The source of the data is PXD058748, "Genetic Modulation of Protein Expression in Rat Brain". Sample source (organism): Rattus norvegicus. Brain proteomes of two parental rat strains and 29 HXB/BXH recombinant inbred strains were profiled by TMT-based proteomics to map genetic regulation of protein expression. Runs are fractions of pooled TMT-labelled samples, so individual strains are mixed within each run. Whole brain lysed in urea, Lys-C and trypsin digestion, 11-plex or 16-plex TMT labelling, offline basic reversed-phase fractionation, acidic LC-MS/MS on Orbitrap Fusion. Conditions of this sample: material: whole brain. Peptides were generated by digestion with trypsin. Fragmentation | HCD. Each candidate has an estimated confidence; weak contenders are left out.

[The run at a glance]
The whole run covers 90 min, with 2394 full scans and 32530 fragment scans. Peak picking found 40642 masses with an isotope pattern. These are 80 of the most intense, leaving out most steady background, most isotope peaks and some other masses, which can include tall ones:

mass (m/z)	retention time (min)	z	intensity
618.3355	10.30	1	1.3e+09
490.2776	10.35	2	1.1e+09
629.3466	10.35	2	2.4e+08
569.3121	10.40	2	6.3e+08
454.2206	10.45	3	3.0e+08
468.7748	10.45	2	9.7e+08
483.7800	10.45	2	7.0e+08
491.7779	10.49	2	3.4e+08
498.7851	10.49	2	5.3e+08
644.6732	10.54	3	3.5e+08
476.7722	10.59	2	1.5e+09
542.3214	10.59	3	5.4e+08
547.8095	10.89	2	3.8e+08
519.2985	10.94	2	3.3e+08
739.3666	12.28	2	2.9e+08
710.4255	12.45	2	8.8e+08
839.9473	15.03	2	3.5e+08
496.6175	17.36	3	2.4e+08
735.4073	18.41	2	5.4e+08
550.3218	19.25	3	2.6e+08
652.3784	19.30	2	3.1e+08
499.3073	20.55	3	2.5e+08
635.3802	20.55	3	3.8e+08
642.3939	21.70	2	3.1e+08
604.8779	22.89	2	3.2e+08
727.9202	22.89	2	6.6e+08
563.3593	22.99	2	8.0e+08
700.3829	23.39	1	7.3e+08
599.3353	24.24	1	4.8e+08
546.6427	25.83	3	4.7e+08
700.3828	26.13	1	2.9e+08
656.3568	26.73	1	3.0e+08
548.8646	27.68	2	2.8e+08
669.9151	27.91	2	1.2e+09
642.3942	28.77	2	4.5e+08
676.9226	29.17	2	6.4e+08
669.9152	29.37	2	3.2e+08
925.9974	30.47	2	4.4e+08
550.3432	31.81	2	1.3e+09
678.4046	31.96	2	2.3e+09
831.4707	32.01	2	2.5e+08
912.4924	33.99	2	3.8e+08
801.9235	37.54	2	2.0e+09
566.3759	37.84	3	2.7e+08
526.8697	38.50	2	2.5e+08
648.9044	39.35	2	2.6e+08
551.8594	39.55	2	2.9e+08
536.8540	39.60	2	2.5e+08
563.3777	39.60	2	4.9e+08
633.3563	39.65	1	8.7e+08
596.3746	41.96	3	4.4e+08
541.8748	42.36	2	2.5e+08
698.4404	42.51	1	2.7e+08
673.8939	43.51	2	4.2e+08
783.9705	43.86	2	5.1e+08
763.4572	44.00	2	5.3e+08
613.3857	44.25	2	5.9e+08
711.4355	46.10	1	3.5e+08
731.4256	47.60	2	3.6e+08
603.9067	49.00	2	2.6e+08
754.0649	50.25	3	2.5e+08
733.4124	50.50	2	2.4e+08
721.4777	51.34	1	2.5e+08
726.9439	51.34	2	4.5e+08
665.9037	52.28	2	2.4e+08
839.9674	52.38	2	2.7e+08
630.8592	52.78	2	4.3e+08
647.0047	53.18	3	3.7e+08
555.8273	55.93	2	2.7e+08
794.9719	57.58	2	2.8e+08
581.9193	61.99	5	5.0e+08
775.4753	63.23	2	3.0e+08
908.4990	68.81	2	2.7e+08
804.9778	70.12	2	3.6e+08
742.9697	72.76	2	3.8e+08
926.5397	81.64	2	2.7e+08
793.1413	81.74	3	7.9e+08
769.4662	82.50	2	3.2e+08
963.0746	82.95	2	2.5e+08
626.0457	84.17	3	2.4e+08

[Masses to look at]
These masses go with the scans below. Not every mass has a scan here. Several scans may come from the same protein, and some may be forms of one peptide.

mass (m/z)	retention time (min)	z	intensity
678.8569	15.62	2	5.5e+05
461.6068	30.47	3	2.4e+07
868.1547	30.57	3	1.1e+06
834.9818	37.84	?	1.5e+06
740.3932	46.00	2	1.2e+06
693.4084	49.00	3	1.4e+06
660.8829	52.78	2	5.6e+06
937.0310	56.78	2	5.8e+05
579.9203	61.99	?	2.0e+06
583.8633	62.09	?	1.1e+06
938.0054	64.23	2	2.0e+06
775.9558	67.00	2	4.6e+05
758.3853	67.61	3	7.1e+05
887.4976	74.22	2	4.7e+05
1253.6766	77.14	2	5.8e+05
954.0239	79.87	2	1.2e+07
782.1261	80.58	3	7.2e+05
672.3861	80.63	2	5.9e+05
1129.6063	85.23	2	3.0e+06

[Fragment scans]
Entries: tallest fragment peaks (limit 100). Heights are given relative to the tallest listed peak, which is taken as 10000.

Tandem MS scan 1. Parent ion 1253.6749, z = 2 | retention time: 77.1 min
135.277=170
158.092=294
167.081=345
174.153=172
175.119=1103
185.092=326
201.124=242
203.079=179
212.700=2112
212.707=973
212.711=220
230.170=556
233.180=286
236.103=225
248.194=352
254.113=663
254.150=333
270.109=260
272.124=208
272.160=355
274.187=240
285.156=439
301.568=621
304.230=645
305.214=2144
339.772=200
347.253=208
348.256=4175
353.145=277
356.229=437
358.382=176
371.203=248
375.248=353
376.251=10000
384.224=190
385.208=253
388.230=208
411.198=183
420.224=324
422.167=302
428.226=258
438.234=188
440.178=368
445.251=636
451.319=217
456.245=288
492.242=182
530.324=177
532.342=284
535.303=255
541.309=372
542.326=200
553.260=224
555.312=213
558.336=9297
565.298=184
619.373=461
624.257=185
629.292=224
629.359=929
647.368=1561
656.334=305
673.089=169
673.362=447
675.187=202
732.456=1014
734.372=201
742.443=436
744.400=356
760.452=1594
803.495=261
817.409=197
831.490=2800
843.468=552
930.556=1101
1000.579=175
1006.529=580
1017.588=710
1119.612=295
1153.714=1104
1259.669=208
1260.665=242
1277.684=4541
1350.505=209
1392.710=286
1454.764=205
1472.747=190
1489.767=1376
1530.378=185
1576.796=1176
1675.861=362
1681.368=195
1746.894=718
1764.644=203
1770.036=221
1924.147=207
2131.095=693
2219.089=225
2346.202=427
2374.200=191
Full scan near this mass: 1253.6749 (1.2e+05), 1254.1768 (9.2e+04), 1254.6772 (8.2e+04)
Rank 1: [+304.2071]-APSSLAVSPDGTLYVADLGNVR
Chance of being right: 99%
Protein: Teneurin transmembrane protein 1 (Tenm1, A0ABK0LR19)
Peak annotations: y1-NH3 = 158.092, int(PS-H2O) = 167.081, y1 = 175.119, int(PS) = 185.092, int(SL) = 201.124, int(PSS-H2O) = 254.113, int(SLA-H2O) = 254.150, int(PDG) = 270.109, int(PSS) = 272.124, int(SLA) = 272.160, y2 = 274.187, int(LGN) = 285.156, whole tag = 305.214, a1 = 348.256, y3-NH3 = 371.203, b1 = 376.251, int(LGNV) = 384.224, int(PSSL) = 385.208, y3 = 388.230, y4-NH3 = 428.226, y4 = 445.251, int(PSSLA) = 456.245, a3 = 532.342, y5-NH3 = 541.309, b3-H2O = 542.326, int(PSSLAV) = 555.312, y5 = 558.336, a4 = 619.373, b4-H2O = 629.359, b4 = 647.368, y6-NH3 = 656.334, y6 = 673.362, a5 = 732.456, b5-H2O = 742.443, y7 = 744.400, b5 = 760.452, a6 = 803.495, b6 = 831.490, y8 = 843.468, b7 = 930.556, y9 = 1006.529, b8 = 1017.588, y10 = 1119.612, y12-H2O = 1259.669, y12-NH3 = 1260.665, y12 = 1277.684, y13 = 1392.710, y14-NH3 = 1472.747, y14 = 1489.767, y15 = 1576.796, y16 = 1675.861, y17 = 1746.894, y21 = 2131.095

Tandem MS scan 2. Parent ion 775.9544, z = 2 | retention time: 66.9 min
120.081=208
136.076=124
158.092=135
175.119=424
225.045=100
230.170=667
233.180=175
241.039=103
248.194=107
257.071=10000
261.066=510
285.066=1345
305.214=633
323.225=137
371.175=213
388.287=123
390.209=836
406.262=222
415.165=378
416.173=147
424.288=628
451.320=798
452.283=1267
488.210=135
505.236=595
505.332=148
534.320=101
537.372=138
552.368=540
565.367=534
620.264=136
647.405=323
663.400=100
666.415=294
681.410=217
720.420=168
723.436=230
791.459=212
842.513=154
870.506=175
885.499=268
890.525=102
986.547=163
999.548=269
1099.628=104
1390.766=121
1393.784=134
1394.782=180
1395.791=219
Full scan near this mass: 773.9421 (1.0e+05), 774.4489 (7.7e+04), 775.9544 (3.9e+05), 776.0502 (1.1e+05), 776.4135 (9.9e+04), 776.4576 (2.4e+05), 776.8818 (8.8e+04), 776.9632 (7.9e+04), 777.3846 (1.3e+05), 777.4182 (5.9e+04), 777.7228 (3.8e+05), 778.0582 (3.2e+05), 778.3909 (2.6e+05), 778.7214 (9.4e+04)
Rank 1: [+304.2071]-FLTGFETK[+304.2071]
Chance of being right: 99%
Protein: Atypical kinase COQ8B, mitochondrial (Coq8b, Q6AY19)
Peak annotations: imm. F = 120.081, whole tag = 305.214, a1 = 424.288, y1 = 451.320, b1 = 452.283, a2 = 537.372, y2 = 552.368, b2 = 565.367, y3-H2O = 663.400, b3 = 666.415, y3 = 681.410, b4 = 723.436, a5 = 842.513, b5 = 870.506, y5 = 885.499, y6 = 986.547, b6 = 999.548, y7 = 1099.628

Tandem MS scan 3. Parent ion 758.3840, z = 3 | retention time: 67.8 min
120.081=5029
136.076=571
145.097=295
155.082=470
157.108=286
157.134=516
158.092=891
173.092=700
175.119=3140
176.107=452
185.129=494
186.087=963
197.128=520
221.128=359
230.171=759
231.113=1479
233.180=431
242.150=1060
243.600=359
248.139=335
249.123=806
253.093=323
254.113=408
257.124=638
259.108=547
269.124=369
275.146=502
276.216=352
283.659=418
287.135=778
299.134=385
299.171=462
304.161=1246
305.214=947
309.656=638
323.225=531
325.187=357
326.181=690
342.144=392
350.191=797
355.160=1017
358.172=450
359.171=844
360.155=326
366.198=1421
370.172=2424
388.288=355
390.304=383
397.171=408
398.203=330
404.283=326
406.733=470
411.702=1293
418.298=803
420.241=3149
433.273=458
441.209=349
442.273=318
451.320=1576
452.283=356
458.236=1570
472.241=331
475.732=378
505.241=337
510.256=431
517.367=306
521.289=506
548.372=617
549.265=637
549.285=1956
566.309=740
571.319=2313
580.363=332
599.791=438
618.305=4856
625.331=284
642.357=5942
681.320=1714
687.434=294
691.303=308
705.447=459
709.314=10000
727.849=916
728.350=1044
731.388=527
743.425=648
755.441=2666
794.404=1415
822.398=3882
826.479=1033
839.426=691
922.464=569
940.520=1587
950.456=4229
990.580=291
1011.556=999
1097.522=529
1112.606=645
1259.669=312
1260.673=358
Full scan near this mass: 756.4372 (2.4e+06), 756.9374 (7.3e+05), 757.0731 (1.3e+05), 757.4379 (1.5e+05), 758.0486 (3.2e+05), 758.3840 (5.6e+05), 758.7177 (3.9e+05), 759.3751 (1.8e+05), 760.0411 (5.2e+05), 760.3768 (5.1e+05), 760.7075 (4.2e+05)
Rank 1: [+304.2071]-DEC[+57.0215]LQFTANALALAM[+15.9949]ER
Chance of being right: 90%
Protein: Proteasome subunit beta type-6 (Psmb6, P28073)
Peak annotations: imm. F = 120.081, y1-H2O = 157.108, y1-NH3 = 158.092, y1 = 175.119, int(ANA) = 257.124, y2-NH3 = 287.135, int(NAL) = 299.171, y2 = 304.161, whole tag = 305.214, int(TANA) = 358.172, b1 = 420.241, y4-CH4SO = 458.236, a2 = 521.289, b2 = 549.285, y5-CH4SO = 571.319, y6-CH4SO = 642.357, a3 = 681.320, b3-H2O = 691.303, b3 = 709.314, y7-CH4SO = 755.441, a4 = 794.404, b4 = 822.398, y8-CH4SO = 826.479, a5 = 922.464, y9-CH4SO = 940.520, b5 = 950.456, y10-CH4SO = 1011.556, b6 = 1097.522, y11-CH4SO = 1112.606, y12-CH4SO = 1259.669, y12-CH4SO isotope = 1260.673

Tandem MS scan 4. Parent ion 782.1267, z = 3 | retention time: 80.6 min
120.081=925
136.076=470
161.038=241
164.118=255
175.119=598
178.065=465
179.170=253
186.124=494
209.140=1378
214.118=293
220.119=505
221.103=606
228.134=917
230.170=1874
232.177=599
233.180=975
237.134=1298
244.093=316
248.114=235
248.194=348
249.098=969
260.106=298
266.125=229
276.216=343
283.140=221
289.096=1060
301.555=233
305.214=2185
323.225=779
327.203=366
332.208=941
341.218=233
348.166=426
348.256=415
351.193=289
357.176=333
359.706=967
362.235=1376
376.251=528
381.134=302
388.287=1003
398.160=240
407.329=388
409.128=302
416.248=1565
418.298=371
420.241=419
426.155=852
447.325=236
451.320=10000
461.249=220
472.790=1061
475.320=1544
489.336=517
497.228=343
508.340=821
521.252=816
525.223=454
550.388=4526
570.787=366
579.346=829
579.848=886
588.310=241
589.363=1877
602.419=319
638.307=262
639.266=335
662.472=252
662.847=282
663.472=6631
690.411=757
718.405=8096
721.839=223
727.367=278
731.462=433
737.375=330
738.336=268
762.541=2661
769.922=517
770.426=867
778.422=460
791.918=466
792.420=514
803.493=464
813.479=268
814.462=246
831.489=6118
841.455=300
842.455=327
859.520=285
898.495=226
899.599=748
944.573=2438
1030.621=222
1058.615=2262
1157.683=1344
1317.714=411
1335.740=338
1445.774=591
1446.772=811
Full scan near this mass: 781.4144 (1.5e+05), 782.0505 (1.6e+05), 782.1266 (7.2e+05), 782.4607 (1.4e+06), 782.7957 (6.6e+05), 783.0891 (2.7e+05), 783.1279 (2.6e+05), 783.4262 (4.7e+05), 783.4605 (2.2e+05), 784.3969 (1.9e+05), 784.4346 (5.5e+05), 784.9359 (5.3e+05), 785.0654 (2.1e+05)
Rank 1: [+304.2071]-GLNELLNVC[+57.0215]QHVLVK[+304.2071]
Chance of being right: 99%
Protein: DNA-directed RNA polymerases I and III subunit RPAC2 (Polr1d, A0A8I6AK96)
Peak annotations: int(NV-CO) = 186.124, int(HV-CO) = 209.140, int(NV) = 214.118, int(LN) = 228.134, int(HV) = 237.134, int(NE) = 244.093, int(VC[+57.0215]) = 260.106, int(QH) = 266.125, int(C[+57.0215]Q) = 289.096, whole tag = 305.214, int(LNV) = 327.203, int(LLN) = 341.218, int(LNE) = 357.176, b1 = 362.235, int(C[+57.0215]QH) = 426.155, a2 = 447.325, y1 = 451.320, b2 = 475.320, int(VC[+57.0215]QH) = 525.223, y2 = 550.388, b3 = 589.363, y3 = 663.472, a4 = 690.411, b4 = 718.405, y4 = 762.541, b11++ = 791.918, b11++ isotope = 792.420, a5 = 803.493, b5-H2O = 813.479, b5-NH3 = 814.462, b5 = 831.489, b12++ = 841.455, y5 = 899.599, b6 = 944.573, a7 = 1030.621, b7 = 1058.615, b8 = 1157.683, b9 = 1317.714, b10 = 1445.774, b10 isotope = 1446.772

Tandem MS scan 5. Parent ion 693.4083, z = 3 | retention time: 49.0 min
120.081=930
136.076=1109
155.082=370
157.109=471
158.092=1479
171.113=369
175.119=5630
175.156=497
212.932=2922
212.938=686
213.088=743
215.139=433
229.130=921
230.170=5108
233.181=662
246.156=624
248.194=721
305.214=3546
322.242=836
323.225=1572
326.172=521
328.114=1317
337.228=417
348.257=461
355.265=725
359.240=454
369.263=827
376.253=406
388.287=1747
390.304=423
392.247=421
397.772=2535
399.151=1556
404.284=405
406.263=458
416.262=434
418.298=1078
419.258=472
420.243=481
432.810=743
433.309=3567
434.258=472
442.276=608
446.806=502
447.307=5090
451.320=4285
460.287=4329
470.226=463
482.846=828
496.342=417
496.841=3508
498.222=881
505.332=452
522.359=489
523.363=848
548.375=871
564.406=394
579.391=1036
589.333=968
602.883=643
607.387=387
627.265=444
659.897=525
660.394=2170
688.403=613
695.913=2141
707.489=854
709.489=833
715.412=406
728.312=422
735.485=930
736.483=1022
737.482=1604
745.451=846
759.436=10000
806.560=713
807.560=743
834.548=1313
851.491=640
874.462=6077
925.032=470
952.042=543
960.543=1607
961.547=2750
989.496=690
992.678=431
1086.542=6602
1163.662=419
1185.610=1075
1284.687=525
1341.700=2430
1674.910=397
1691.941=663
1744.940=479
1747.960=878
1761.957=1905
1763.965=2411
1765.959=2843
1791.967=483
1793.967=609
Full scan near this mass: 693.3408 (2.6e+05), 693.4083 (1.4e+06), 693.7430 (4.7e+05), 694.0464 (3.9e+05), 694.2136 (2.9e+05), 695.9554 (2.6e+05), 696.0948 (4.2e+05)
Rank 1: [+304.2071]-K[+304.2071]GVVPDDAVETLAR
Chance of being right: 99%
Protein: Calpastatin (Cast, P27321)
Peak annotations: y1-H2O = 157.109, y1-NH3 = 158.092, int(AV) = 171.113, y1 = 175.119, int(PD) = 213.088, int(TL) = 215.139, y2-NH3 = 229.130, y2 = 246.156, whole tag = 305.214, int(PDD) = 328.114, y3 = 359.240, b1++ = 369.263, b2++ = 397.772, int(PDDA) = 399.151, y4-H2O = 442.276, b3++ = 447.307, y4 = 460.287, b4++ = 496.841, int(PDDAV) = 498.222, y5 = 589.333, b6++ = 602.883, int(PDDAVE) = 627.265, b7++ = 660.394, y6 = 688.403, b8++ = 695.913, b9++ = 745.451, y7 = 759.436, b11-H2O++ = 851.491, y8 = 874.462, y9 = 989.496, b4 = 992.678, y10 = 1086.542, y11 = 1185.610, y12 = 1284.687, y13 = 1341.700

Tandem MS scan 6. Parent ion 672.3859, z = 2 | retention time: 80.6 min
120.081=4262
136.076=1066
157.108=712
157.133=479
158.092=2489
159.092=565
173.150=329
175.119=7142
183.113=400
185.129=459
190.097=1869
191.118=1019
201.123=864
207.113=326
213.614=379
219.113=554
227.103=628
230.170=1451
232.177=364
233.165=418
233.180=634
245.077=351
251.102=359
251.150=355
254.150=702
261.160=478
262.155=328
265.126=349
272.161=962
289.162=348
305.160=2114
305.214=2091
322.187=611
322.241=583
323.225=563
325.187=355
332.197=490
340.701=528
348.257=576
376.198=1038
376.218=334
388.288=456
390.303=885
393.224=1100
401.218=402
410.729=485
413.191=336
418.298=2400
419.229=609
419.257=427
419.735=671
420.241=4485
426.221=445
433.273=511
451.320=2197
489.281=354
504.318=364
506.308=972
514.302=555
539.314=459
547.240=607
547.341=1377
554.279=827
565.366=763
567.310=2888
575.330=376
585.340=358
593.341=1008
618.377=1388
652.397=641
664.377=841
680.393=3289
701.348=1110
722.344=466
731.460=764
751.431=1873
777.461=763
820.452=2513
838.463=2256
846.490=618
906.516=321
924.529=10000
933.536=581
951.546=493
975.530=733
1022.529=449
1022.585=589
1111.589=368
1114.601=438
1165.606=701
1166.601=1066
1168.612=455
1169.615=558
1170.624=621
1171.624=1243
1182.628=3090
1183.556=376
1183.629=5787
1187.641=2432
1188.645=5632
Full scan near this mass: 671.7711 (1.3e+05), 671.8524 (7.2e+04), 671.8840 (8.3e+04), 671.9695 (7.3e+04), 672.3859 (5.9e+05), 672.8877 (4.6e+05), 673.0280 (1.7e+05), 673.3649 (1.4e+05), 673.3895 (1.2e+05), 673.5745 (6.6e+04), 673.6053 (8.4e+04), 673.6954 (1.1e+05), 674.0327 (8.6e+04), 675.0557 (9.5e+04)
Rank 1: [+304.2071]-DFLASLAFR
Chance of being right: 99%
Protein: Tyrosine 3-monooxygenase (Th, P04177)
Peak annotations: imm. F = 120.081, y1-H2O = 157.108, int(LA-CO) = 157.133, y1-NH3 = 158.092, y1 = 175.119, int(SL-H2O) = 183.113, int(LA) = 185.129, int(AF-CO) = 191.118, int(SL) = 201.123, int(AF) = 219.113, int(FL-CO) = 233.165, int(LAS-H2O) = 254.150, int(FL) = 261.160, int(LAS) = 272.161, y2-NH3 = 305.160, whole tag = 305.214, y2 = 322.187, int(FLA) = 332.197, y3-NH3 = 376.198, y3 = 393.224, int(FLAS) = 419.229, b1 = 420.241, y4-NH3 = 489.281, y4 = 506.308, a2 = 539.314, b2 = 567.310, y5-H2O = 575.330, y5 = 593.341, a3 = 652.397, y6 = 664.377, b3 = 680.393, b4 = 751.431, y7 = 777.461, b5-H2O = 820.452, b5 = 838.463, y8-H2O = 906.516, y8 = 924.529, b6-H2O = 933.536, b6 = 951.546, b7 = 1022.585

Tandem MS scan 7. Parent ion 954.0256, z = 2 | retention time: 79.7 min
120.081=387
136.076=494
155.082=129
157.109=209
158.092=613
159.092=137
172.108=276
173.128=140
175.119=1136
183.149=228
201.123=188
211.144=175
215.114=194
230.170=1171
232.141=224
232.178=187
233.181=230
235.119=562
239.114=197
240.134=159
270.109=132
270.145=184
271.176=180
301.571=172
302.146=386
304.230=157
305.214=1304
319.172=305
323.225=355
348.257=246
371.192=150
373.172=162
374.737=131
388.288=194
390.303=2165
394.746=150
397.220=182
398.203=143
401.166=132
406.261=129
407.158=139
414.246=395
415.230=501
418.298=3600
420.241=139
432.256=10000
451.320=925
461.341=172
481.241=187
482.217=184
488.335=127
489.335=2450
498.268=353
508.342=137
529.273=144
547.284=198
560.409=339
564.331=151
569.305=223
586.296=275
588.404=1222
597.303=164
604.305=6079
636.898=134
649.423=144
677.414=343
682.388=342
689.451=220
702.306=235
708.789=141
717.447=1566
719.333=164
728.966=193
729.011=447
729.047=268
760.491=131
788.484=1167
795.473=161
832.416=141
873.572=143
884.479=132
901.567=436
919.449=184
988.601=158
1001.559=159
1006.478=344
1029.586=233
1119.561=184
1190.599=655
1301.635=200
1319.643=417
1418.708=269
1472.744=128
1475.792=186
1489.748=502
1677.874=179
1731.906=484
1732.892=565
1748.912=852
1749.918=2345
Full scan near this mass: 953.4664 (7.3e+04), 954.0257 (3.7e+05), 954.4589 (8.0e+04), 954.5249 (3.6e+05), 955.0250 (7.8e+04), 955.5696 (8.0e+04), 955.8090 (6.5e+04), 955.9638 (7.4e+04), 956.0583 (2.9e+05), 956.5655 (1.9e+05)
Rank 1: [+304.2071]-LAVEALSSLDGDLSGR
Chance of being right: 99%
Protein: Creatine kinase B-type (Ckb, P07335)
Peak annotations: y1-H2O = 157.109, y1-NH3 = 158.092, int(LS-CO) = 173.128, y1 = 175.119, int(LS) = 201.123, y2-NH3 = 215.114, y2 = 232.141, y3-NH3 = 302.146, whole tag = 305.214, y3 = 319.172, int(AVEA) = 371.192, int(SLDG) = 373.172, a1 = 390.303, int(LDGD) = 401.166, y4-H2O = 414.246, y4-NH3 = 415.230, b1 = 418.298, y4 = 432.256, a2 = 461.341, b2 = 489.335, y5-H2O = 529.273, y5 = 547.284, a3 = 560.409, y6-H2O = 586.296, b3 = 588.404, y6 = 604.305, a4 = 689.451, y7-NH3 = 702.306, b4 = 717.447, y7 = 719.333, a5 = 760.491, b5 = 788.484, y8 = 832.416, a6 = 873.572, b6 = 901.567, y9 = 919.449, b7 = 988.601, y10 = 1006.478, y11 = 1119.561, y12 = 1190.599, y13-H2O = 1301.635, y13 = 1319.643, y14 = 1418.708, b12 = 1475.792, y15 = 1489.748

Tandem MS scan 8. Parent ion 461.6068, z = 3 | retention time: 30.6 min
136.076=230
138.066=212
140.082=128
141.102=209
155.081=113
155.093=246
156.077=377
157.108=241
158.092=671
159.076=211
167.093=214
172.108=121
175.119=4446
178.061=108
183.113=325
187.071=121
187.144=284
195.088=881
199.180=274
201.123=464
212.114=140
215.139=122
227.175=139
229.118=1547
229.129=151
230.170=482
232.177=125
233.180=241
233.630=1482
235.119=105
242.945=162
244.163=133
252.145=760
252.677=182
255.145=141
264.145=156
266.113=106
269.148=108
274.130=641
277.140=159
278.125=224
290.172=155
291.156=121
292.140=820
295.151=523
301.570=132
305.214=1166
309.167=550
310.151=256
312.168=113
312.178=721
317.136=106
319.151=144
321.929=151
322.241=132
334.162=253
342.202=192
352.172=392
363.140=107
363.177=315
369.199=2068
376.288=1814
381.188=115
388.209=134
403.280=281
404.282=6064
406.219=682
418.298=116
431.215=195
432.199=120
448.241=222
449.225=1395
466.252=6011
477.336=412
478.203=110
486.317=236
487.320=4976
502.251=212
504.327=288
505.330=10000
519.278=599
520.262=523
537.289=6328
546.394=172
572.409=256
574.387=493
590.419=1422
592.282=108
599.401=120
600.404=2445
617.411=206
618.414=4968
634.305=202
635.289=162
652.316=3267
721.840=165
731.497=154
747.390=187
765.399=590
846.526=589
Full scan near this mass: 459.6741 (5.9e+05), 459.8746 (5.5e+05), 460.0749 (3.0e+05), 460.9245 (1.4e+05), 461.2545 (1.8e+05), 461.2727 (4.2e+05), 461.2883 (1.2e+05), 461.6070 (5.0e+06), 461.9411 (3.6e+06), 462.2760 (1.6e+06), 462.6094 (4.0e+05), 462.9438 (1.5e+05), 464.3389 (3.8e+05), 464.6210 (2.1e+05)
Rank 1: [+304.2071]-VTLLDFGASR
Chance of being right: 80%
Also possible: something unlisted (20%)
Protein: Atypical kinase COQ8B, mitochondrial (Coq8b, Q6AY19), if the peptide is right
Peak annotations: y1-H2O = 157.108, y1-NH3 = 158.092, int(AS) = 159.076, y1 = 175.119, int(TL-CO) = 187.144, int(LL-CO) = 199.180, int(LD-CO) = 201.123, int(TL) = 215.139, int(LL) = 227.175, int(LD) = 229.118, whole tag = 305.214, int(LLD) = 342.202, a1 = 376.288, b1 = 404.282, a2 = 477.336, b2-H2O = 487.320, b2 = 505.330, a3 = 590.419, b3-H2O = 600.404, b3 = 618.414, b4 = 731.497, b5 = 846.526

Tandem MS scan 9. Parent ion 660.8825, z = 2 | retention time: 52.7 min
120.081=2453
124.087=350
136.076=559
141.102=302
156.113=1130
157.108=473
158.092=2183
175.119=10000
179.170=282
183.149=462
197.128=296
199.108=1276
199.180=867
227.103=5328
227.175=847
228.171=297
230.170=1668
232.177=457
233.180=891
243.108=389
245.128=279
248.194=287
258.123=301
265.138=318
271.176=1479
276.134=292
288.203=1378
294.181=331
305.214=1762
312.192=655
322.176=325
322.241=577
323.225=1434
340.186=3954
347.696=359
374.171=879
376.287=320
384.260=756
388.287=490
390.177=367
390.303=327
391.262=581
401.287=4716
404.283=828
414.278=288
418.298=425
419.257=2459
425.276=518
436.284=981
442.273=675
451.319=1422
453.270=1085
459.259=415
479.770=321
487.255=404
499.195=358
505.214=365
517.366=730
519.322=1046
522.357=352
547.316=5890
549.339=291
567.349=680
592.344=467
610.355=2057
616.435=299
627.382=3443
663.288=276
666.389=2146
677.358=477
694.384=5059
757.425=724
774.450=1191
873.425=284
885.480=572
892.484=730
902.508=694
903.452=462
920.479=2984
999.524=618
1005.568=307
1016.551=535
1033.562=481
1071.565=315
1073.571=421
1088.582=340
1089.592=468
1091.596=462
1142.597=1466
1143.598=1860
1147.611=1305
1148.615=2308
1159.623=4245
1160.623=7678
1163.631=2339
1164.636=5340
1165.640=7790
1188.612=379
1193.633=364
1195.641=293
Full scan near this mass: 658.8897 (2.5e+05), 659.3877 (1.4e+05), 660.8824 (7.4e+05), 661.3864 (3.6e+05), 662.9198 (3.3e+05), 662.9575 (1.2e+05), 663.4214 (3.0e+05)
Rank 1: [+304.2071]-NQFPEILR
Chance of being right: 99%
Protein: Melanoma-associated antigen E1 (Magee1, A1A5P9)
Peak annotations: imm. F = 120.081, y1-H2O = 157.108, y1-NH3 = 158.092, y1 = 175.119, int(PE-CO) = 199.108, int(IL-CO) = 199.180, int(PE) = 227.103, int(IL) = 227.175, int(FP) = 245.128, y2-NH3 = 271.176, int(QF) = 276.134, y2 = 288.203, whole tag = 305.214, int(PEI-H2O) = 322.176, int(PEI) = 340.186, int(FPE) = 374.171, y3-NH3 = 384.260, a1 = 391.262, y3 = 401.287, b1 = 419.257, int(PEIL) = 453.270, int(FPEI) = 487.255, a2 = 519.322, b2 = 547.316, y5-NH3 = 610.355, y5 = 627.382, a3 = 666.389, b3-NH3 = 677.358, b3 = 694.384, y6-NH3 = 757.425, y6 = 774.450, y7-NH3 = 885.480, a5 = 892.484, y7 = 902.508, b5-NH3 = 903.452, b5 = 920.479, a6 = 1005.568, b6 = 1033.562

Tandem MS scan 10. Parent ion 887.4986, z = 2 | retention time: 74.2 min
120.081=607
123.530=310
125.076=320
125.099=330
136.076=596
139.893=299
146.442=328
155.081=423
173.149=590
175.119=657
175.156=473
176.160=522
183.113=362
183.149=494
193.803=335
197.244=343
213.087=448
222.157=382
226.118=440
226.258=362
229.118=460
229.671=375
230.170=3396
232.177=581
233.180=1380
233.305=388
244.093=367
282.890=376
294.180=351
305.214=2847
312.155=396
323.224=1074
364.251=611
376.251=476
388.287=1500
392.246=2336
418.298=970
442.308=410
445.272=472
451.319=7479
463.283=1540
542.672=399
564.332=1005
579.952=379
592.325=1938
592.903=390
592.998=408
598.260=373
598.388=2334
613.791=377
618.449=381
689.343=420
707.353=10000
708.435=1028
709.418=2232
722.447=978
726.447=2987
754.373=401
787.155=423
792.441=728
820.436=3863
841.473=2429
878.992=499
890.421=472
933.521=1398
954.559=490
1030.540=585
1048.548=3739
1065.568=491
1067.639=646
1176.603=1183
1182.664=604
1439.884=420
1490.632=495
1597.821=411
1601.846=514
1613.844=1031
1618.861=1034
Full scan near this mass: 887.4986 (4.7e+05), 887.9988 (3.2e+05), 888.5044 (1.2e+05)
Rank 1: [+304.2071]-SAEDLLDQFK[+304.2071]
Chance of being right: 99%
Protein: Cytoplasmic dynein 2 heavy chain 1 (Dync2h1, Q9JJ79)
Peak annotations: imm. F = 120.081, int(DL) = 229.118, int(DQ) = 244.093, whole tag = 305.214, a1 = 364.251, b1 = 392.246, b2-H2O = 445.272, y1 = 451.319, b2 = 463.283, a3 = 564.332, b3 = 592.325, y2 = 598.388, b4-H2O = 689.343, b4 = 707.353, y3-H2O = 708.435, y3-NH3 = 709.418, y3 = 726.447, a5 = 792.441, b5 = 820.436, y4 = 841.473, parent-NH3++ = 878.992, b6 = 933.521, y5 = 954.559, b7-H2O = 1030.540, b7 = 1048.548, y6 = 1067.639, b8 = 1176.603, y7 = 1182.664

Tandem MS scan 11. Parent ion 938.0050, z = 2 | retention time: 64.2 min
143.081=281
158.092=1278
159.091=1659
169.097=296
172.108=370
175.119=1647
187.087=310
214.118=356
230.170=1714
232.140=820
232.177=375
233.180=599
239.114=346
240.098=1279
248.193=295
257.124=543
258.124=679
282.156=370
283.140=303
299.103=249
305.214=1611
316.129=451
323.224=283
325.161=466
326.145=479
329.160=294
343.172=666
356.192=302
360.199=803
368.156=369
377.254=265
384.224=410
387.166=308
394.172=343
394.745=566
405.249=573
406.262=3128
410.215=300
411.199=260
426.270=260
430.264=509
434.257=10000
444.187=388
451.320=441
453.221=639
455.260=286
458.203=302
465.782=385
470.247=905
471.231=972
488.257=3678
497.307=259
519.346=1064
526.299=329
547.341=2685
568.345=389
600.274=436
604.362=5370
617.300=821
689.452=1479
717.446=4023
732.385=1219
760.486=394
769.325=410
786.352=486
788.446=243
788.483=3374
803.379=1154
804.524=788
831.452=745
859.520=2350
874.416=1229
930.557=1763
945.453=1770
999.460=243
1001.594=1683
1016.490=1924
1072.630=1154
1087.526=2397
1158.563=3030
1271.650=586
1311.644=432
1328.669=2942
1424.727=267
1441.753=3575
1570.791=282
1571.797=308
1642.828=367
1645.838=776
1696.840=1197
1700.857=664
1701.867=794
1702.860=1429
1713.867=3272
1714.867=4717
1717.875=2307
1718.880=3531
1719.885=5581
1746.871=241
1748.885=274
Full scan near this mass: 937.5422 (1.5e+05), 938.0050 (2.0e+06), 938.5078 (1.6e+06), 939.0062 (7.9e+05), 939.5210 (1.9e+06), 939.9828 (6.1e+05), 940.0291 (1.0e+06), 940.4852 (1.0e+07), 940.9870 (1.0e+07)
Rank 1: [+304.2071]-ELGLAAAAAWEQQGR
Chance of being right: 99%
Protein: F-box and leucine-rich repeat protein 17 (Fbxl17, A0ABK0KYW3)
Peak annotations: int(AA) = 143.081, y1-NH3 = 158.092, imm. W = 159.091, y1 = 175.119, int(AAA) = 214.118, y2 = 232.140, int(QQ) = 257.124, int(AW) = 258.124, whole tag = 305.214, int(WE) = 316.129, int(AAW) = 329.160, y3-NH3 = 343.172, y3 = 360.199, int(AWE) = 387.166, a1 = 406.262, b1 = 434.257, int(WEQ) = 444.187, int(AAWE) = 458.203, y4-H2O = 470.247, y4-NH3 = 471.231, y4 = 488.257, a2 = 519.346, b2 = 547.341, y5-NH3 = 600.274, b3 = 604.362, y5 = 617.300, a4 = 689.452, b4 = 717.446, a5 = 760.486, y6-NH3 = 786.352, b5 = 788.483, y6 = 803.379, b6 = 859.520, y7 = 874.416, b7 = 930.557, y8 = 945.453, y9-NH3 = 999.460, b8 = 1001.594, y9 = 1016.490, b9 = 1072.630, y10 = 1087.526, y11 = 1158.563, y12 = 1271.650, y13-NH3 = 1311.644, y13 = 1328.669, y14-NH3 = 1424.727, y14 = 1441.753

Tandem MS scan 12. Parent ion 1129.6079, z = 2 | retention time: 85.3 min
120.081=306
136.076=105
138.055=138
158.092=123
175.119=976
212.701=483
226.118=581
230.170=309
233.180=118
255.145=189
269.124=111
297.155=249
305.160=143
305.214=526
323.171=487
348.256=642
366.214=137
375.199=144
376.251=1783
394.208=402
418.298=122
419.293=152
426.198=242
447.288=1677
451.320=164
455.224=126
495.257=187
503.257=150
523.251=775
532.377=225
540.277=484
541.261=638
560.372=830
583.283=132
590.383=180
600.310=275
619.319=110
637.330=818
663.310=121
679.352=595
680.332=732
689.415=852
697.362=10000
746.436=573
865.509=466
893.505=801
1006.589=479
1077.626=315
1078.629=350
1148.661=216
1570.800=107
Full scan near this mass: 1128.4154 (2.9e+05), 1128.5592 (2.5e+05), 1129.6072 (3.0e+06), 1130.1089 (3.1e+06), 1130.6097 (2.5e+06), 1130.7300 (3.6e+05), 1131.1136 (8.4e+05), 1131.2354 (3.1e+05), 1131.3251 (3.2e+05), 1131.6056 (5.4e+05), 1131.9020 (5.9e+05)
Rank 1: [+304.2071]-AALEGFLAALQGDPPQAER
Chance of being right: 99%
Protein: Amyloid beta precursor like protein 1 (Aplp1, A6J9X4)
Peak annotations: imm. F = 120.081, y1-NH3 = 158.092, y1 = 175.119, int(PQ) = 226.118, int(PQA) = 297.155, whole tag = 305.214, int(PPQ) = 323.171, a1 = 348.256, y3 = 375.199, b1 = 376.251, int(PPQA) = 394.208, a2 = 419.293, int(PQAE) = 426.198, b2 = 447.288, y4 = 503.257, int(PPQAE) = 523.251, a3 = 532.377, b3 = 560.372, y5-NH3 = 583.283, y5 = 600.310, y6-H2O = 679.352, y6-NH3 = 680.332, b4 = 689.415, y6 = 697.362, b5 = 746.436, a6 = 865.509, b6 = 893.505, b7 = 1006.589, b8 = 1077.626, b8 isotope = 1078.629, b9 = 1148.661

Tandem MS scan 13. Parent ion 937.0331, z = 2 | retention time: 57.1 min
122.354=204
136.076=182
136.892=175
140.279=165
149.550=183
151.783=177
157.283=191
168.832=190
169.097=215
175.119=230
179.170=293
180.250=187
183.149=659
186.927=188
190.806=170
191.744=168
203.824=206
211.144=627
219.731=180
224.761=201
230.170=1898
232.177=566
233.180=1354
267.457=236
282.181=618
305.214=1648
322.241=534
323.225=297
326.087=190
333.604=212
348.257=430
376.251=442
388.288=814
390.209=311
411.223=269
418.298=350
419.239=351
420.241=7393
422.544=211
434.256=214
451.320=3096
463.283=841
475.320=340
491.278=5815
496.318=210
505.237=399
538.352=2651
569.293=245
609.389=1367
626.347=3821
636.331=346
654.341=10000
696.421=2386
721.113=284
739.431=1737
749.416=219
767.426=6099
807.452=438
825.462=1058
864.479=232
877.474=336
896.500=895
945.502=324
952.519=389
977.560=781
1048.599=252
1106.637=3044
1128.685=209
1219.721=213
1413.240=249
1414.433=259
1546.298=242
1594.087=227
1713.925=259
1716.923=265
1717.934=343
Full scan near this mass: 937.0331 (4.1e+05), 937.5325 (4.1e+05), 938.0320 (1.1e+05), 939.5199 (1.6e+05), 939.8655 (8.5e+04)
Rank 1: [+304.2071]-DAYLPLAESASK[+304.2071]
Chance of being right: 99%
Protein: Cytoplasmic dynein 2 heavy chain 1 (Dync2h1, Q9JJ79)
Peak annotations: imm. Y = 136.076, int(LP-CO) = 183.149, int(LP) = 211.144, int(PLA) = 282.181, whole tag = 305.214, int(PLAE) = 411.223, b1 = 420.241, y1 = 451.320, a2 = 463.283, b2 = 491.278, y2 = 538.352, int(PLAESA) = 569.293, y3 = 609.389, a3 = 626.347, b3-H2O = 636.331, b3 = 654.341, y4 = 696.421, a4 = 739.431, b4-H2O = 749.416, b4 = 767.426, y5-H2O = 807.452, y5 = 825.462, b5 = 864.479, y6 = 896.500, b6 = 977.560, b7 = 1048.599, y8 = 1106.637, y9 = 1219.721

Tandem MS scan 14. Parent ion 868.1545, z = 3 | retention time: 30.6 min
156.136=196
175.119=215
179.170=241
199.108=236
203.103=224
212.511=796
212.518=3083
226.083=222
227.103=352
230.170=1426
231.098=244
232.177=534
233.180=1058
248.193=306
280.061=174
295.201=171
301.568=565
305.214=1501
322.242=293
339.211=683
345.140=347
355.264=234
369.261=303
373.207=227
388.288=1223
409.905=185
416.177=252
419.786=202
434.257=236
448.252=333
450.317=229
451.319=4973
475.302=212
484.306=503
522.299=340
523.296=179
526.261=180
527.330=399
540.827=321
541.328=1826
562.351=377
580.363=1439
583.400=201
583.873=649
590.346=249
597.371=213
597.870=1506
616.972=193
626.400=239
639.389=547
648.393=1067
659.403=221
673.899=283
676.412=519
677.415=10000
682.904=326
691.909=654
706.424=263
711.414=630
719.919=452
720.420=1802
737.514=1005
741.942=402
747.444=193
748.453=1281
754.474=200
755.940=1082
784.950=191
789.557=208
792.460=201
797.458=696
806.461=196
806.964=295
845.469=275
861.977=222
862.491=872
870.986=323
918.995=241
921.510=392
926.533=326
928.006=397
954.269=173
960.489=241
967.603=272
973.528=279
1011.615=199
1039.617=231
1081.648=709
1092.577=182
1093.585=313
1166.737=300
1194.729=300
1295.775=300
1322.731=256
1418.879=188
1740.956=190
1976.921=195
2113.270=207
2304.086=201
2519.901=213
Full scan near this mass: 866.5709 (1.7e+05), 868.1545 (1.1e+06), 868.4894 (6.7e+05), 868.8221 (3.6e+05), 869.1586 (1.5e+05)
Rank 1: [+304.2071]-K[+304.2071]TENLTSGATENAPEK[+304.2071]
Chance of being right: 99%
Protein: High affinity cGMP-specific 3',5'-cyclic phosphodiesterase 9A (Pde9a, Q8QZV1)
Peak annotations: int(PE-CO) = 199.108, int(TE-CO) = 203.103, int(PE) = 227.103, int(TE) = 231.098, whole tag = 305.214, y3++ = 339.211, int(TEN) = 345.140, b1++ = 369.261, int(ATEN) = 416.177, b2++ = 419.786, y1 = 451.319, b3-H2O++ = 475.302, b3++ = 484.306, b4++ = 541.328, y2-H2O = 562.351, y2 = 580.363, b5++ = 597.870, b6-H2O++ = 639.389, b6++ = 648.393, y3-H2O = 659.403, y3 = 677.415, b7-H2O++ = 682.904, b7++ = 691.909, b8-H2O++ = 711.414, b8++ = 720.420, b1 = 737.514, y4 = 748.453, b9++ = 755.940, b10-H2O++ = 797.458, b10++ = 806.461, b10++ isotope = 806.964, y5-NH3 = 845.469, b11-H2O++ = 861.977, y5 = 862.491, b11++ = 870.986, b12-H2O++ = 918.995, b12++ = 928.006, b3 = 967.603, y6-H2O = 973.528, b4 = 1081.648, y7 = 1092.577, a5 = 1166.737, b5 = 1194.729, b6 = 1295.775, b11 = 1740.956

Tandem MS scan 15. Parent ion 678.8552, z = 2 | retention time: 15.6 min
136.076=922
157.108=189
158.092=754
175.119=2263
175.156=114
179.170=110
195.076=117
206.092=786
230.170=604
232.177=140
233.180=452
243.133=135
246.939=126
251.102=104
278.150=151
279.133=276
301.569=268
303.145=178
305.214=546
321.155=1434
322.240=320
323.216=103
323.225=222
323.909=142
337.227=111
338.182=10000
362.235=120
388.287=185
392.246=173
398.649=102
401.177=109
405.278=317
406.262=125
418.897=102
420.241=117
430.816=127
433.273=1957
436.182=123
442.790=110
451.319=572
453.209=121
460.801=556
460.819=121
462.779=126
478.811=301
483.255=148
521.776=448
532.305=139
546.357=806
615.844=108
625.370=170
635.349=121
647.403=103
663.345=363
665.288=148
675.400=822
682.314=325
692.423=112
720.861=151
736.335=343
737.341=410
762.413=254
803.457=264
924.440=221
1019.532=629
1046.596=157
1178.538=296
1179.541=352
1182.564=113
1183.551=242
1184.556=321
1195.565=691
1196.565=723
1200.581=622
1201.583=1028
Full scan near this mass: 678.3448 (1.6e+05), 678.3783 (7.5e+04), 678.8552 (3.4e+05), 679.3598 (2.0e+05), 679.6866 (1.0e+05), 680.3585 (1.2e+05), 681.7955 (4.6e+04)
Rank 1: [+304.2071]-QLEQTDYR
Chance of being right: 99%
Protein: Myeloid differentiation primary response protein MyD88 (Myd88, Q6Y1S1)
Peak annotations: imm. Y = 136.076, y1-H2O = 157.108, y1-NH3 = 158.092, y1 = 175.119, int(LE) = 243.133, whole tag = 305.214, y2-NH3 = 321.155, y2 = 338.182, a1 = 405.278, b1 = 433.273, y3-NH3 = 436.182, y3 = 453.209, b2 = 546.357, a3 = 647.403, y5-NH3 = 665.288, b3 = 675.400, y5 = 682.314, b4 = 803.457, y7 = 924.440, b6 = 1019.532

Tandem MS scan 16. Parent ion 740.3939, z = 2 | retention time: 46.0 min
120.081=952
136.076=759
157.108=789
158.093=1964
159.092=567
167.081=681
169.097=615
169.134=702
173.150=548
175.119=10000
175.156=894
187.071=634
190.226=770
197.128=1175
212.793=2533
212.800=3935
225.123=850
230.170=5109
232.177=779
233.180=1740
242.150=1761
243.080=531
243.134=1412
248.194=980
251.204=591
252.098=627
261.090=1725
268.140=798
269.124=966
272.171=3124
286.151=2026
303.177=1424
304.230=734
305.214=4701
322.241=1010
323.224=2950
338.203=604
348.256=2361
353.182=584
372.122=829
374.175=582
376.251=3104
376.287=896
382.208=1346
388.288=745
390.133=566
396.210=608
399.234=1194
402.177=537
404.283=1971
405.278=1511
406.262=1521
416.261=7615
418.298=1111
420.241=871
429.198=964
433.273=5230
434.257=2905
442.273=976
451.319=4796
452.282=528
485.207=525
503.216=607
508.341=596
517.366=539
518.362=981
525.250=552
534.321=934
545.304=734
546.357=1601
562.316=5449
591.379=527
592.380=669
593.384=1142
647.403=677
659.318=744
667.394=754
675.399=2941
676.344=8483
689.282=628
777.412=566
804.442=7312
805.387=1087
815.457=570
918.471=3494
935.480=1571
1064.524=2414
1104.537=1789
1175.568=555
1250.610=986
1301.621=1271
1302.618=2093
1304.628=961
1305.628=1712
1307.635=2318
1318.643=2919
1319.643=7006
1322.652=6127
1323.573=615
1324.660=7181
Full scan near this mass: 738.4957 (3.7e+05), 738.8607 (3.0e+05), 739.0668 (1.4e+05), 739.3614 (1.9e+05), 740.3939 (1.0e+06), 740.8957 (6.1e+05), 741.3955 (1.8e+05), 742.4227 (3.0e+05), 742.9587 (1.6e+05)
Rank 1: [+304.2071]-AGEIEMELQR
Chance of being right: 99%
Protein: alanine transaminase (Gpt2, A0A0G2JV84)
Peak annotations: y1-H2O = 157.108, y1-NH3 = 158.093, y1 = 175.119, y2-NH3 = 286.151, y2 = 303.177, whole tag = 305.214, a1 = 348.256, int(EME-H2O) = 372.122, int(IEM) = 374.175, b1 = 376.251, int(EME) = 390.133, y3-NH3 = 399.234, a2 = 405.278, y3 = 416.261, int(GEIE) = 429.198, b2 = 433.273, int(EIEM) = 503.216, a3 = 534.321, y4 = 545.304, b3 = 562.316, a4 = 647.403, y5-NH3 = 659.318, b4 = 675.399, y5 = 676.344, b5 = 804.442, y6 = 805.387, y7 = 918.471, b6 = 935.480, b7 = 1064.524, y9 = 1104.537

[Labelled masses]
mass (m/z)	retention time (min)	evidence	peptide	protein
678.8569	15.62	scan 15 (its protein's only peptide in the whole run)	[+304.2071]-QLEQTDYR	Myd88 (rests on one peptide)
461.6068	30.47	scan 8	[+304.2071]-VTLLDFGASR (uncertain)	Coq8b, if the peptide is right
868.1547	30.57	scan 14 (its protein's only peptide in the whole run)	[+304.2071]-K[+304.2071]TENLTSGATENAPEK[+304.2071]	Pde9a (rests on one peptide)
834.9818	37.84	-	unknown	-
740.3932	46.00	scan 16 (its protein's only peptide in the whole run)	[+304.2071]-AGEIEMELQR	Gpt2 (rests on one peptide)
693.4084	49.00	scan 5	[+304.2071]-K[+304.2071]GVVPDDAVETLAR	Cast
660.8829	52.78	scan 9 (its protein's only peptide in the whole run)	[+304.2071]-NQFPEILR	Magee1 (rests on one peptide)
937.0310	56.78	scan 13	[+304.2071]-DAYLPLAESASK[+304.2071]	Dync2h1
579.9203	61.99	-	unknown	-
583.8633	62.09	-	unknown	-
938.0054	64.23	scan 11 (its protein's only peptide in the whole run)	[+304.2071]-ELGLAAAAAWEQQGR	Fbxl17 (rests on one peptide)
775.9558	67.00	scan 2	[+304.2071]-FLTGFETK[+304.2071]	Coq8b
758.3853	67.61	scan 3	[+304.2071]-DEC[+57.0215]LQFTANALALAM[+15.9949]ER	Psmb6
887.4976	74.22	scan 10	[+304.2071]-SAEDLLDQFK[+304.2071]	Dync2h1
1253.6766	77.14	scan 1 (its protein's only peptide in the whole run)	[+304.2071]-APSSLAVSPDGTLYVADLGNVR	Tenm1 (rests on one peptide)
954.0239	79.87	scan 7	[+304.2071]-LAVEALSSLDGDLSGR	Ckb
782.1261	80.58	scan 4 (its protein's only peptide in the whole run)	[+304.2071]-GLNELLNVC[+57.0215]QHVLVK[+304.2071]	Polr1d (rests on one peptide)
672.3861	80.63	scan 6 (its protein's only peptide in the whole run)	[+304.2071]-DFLASLAFR	Th (rests on one peptide)
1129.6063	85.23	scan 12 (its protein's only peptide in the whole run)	[+304.2071]-AALEGFLAALQGDPPQAER	Aplp1 (rests on one peptide)

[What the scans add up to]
- Scans 10 and 13: 2 peptides of Cytoplasmic dynein 2 heavy chain 1 (Dync2h1, Q9JJ79). These scans cover residues 519-528 and 3489-3500 of its 4306 residues.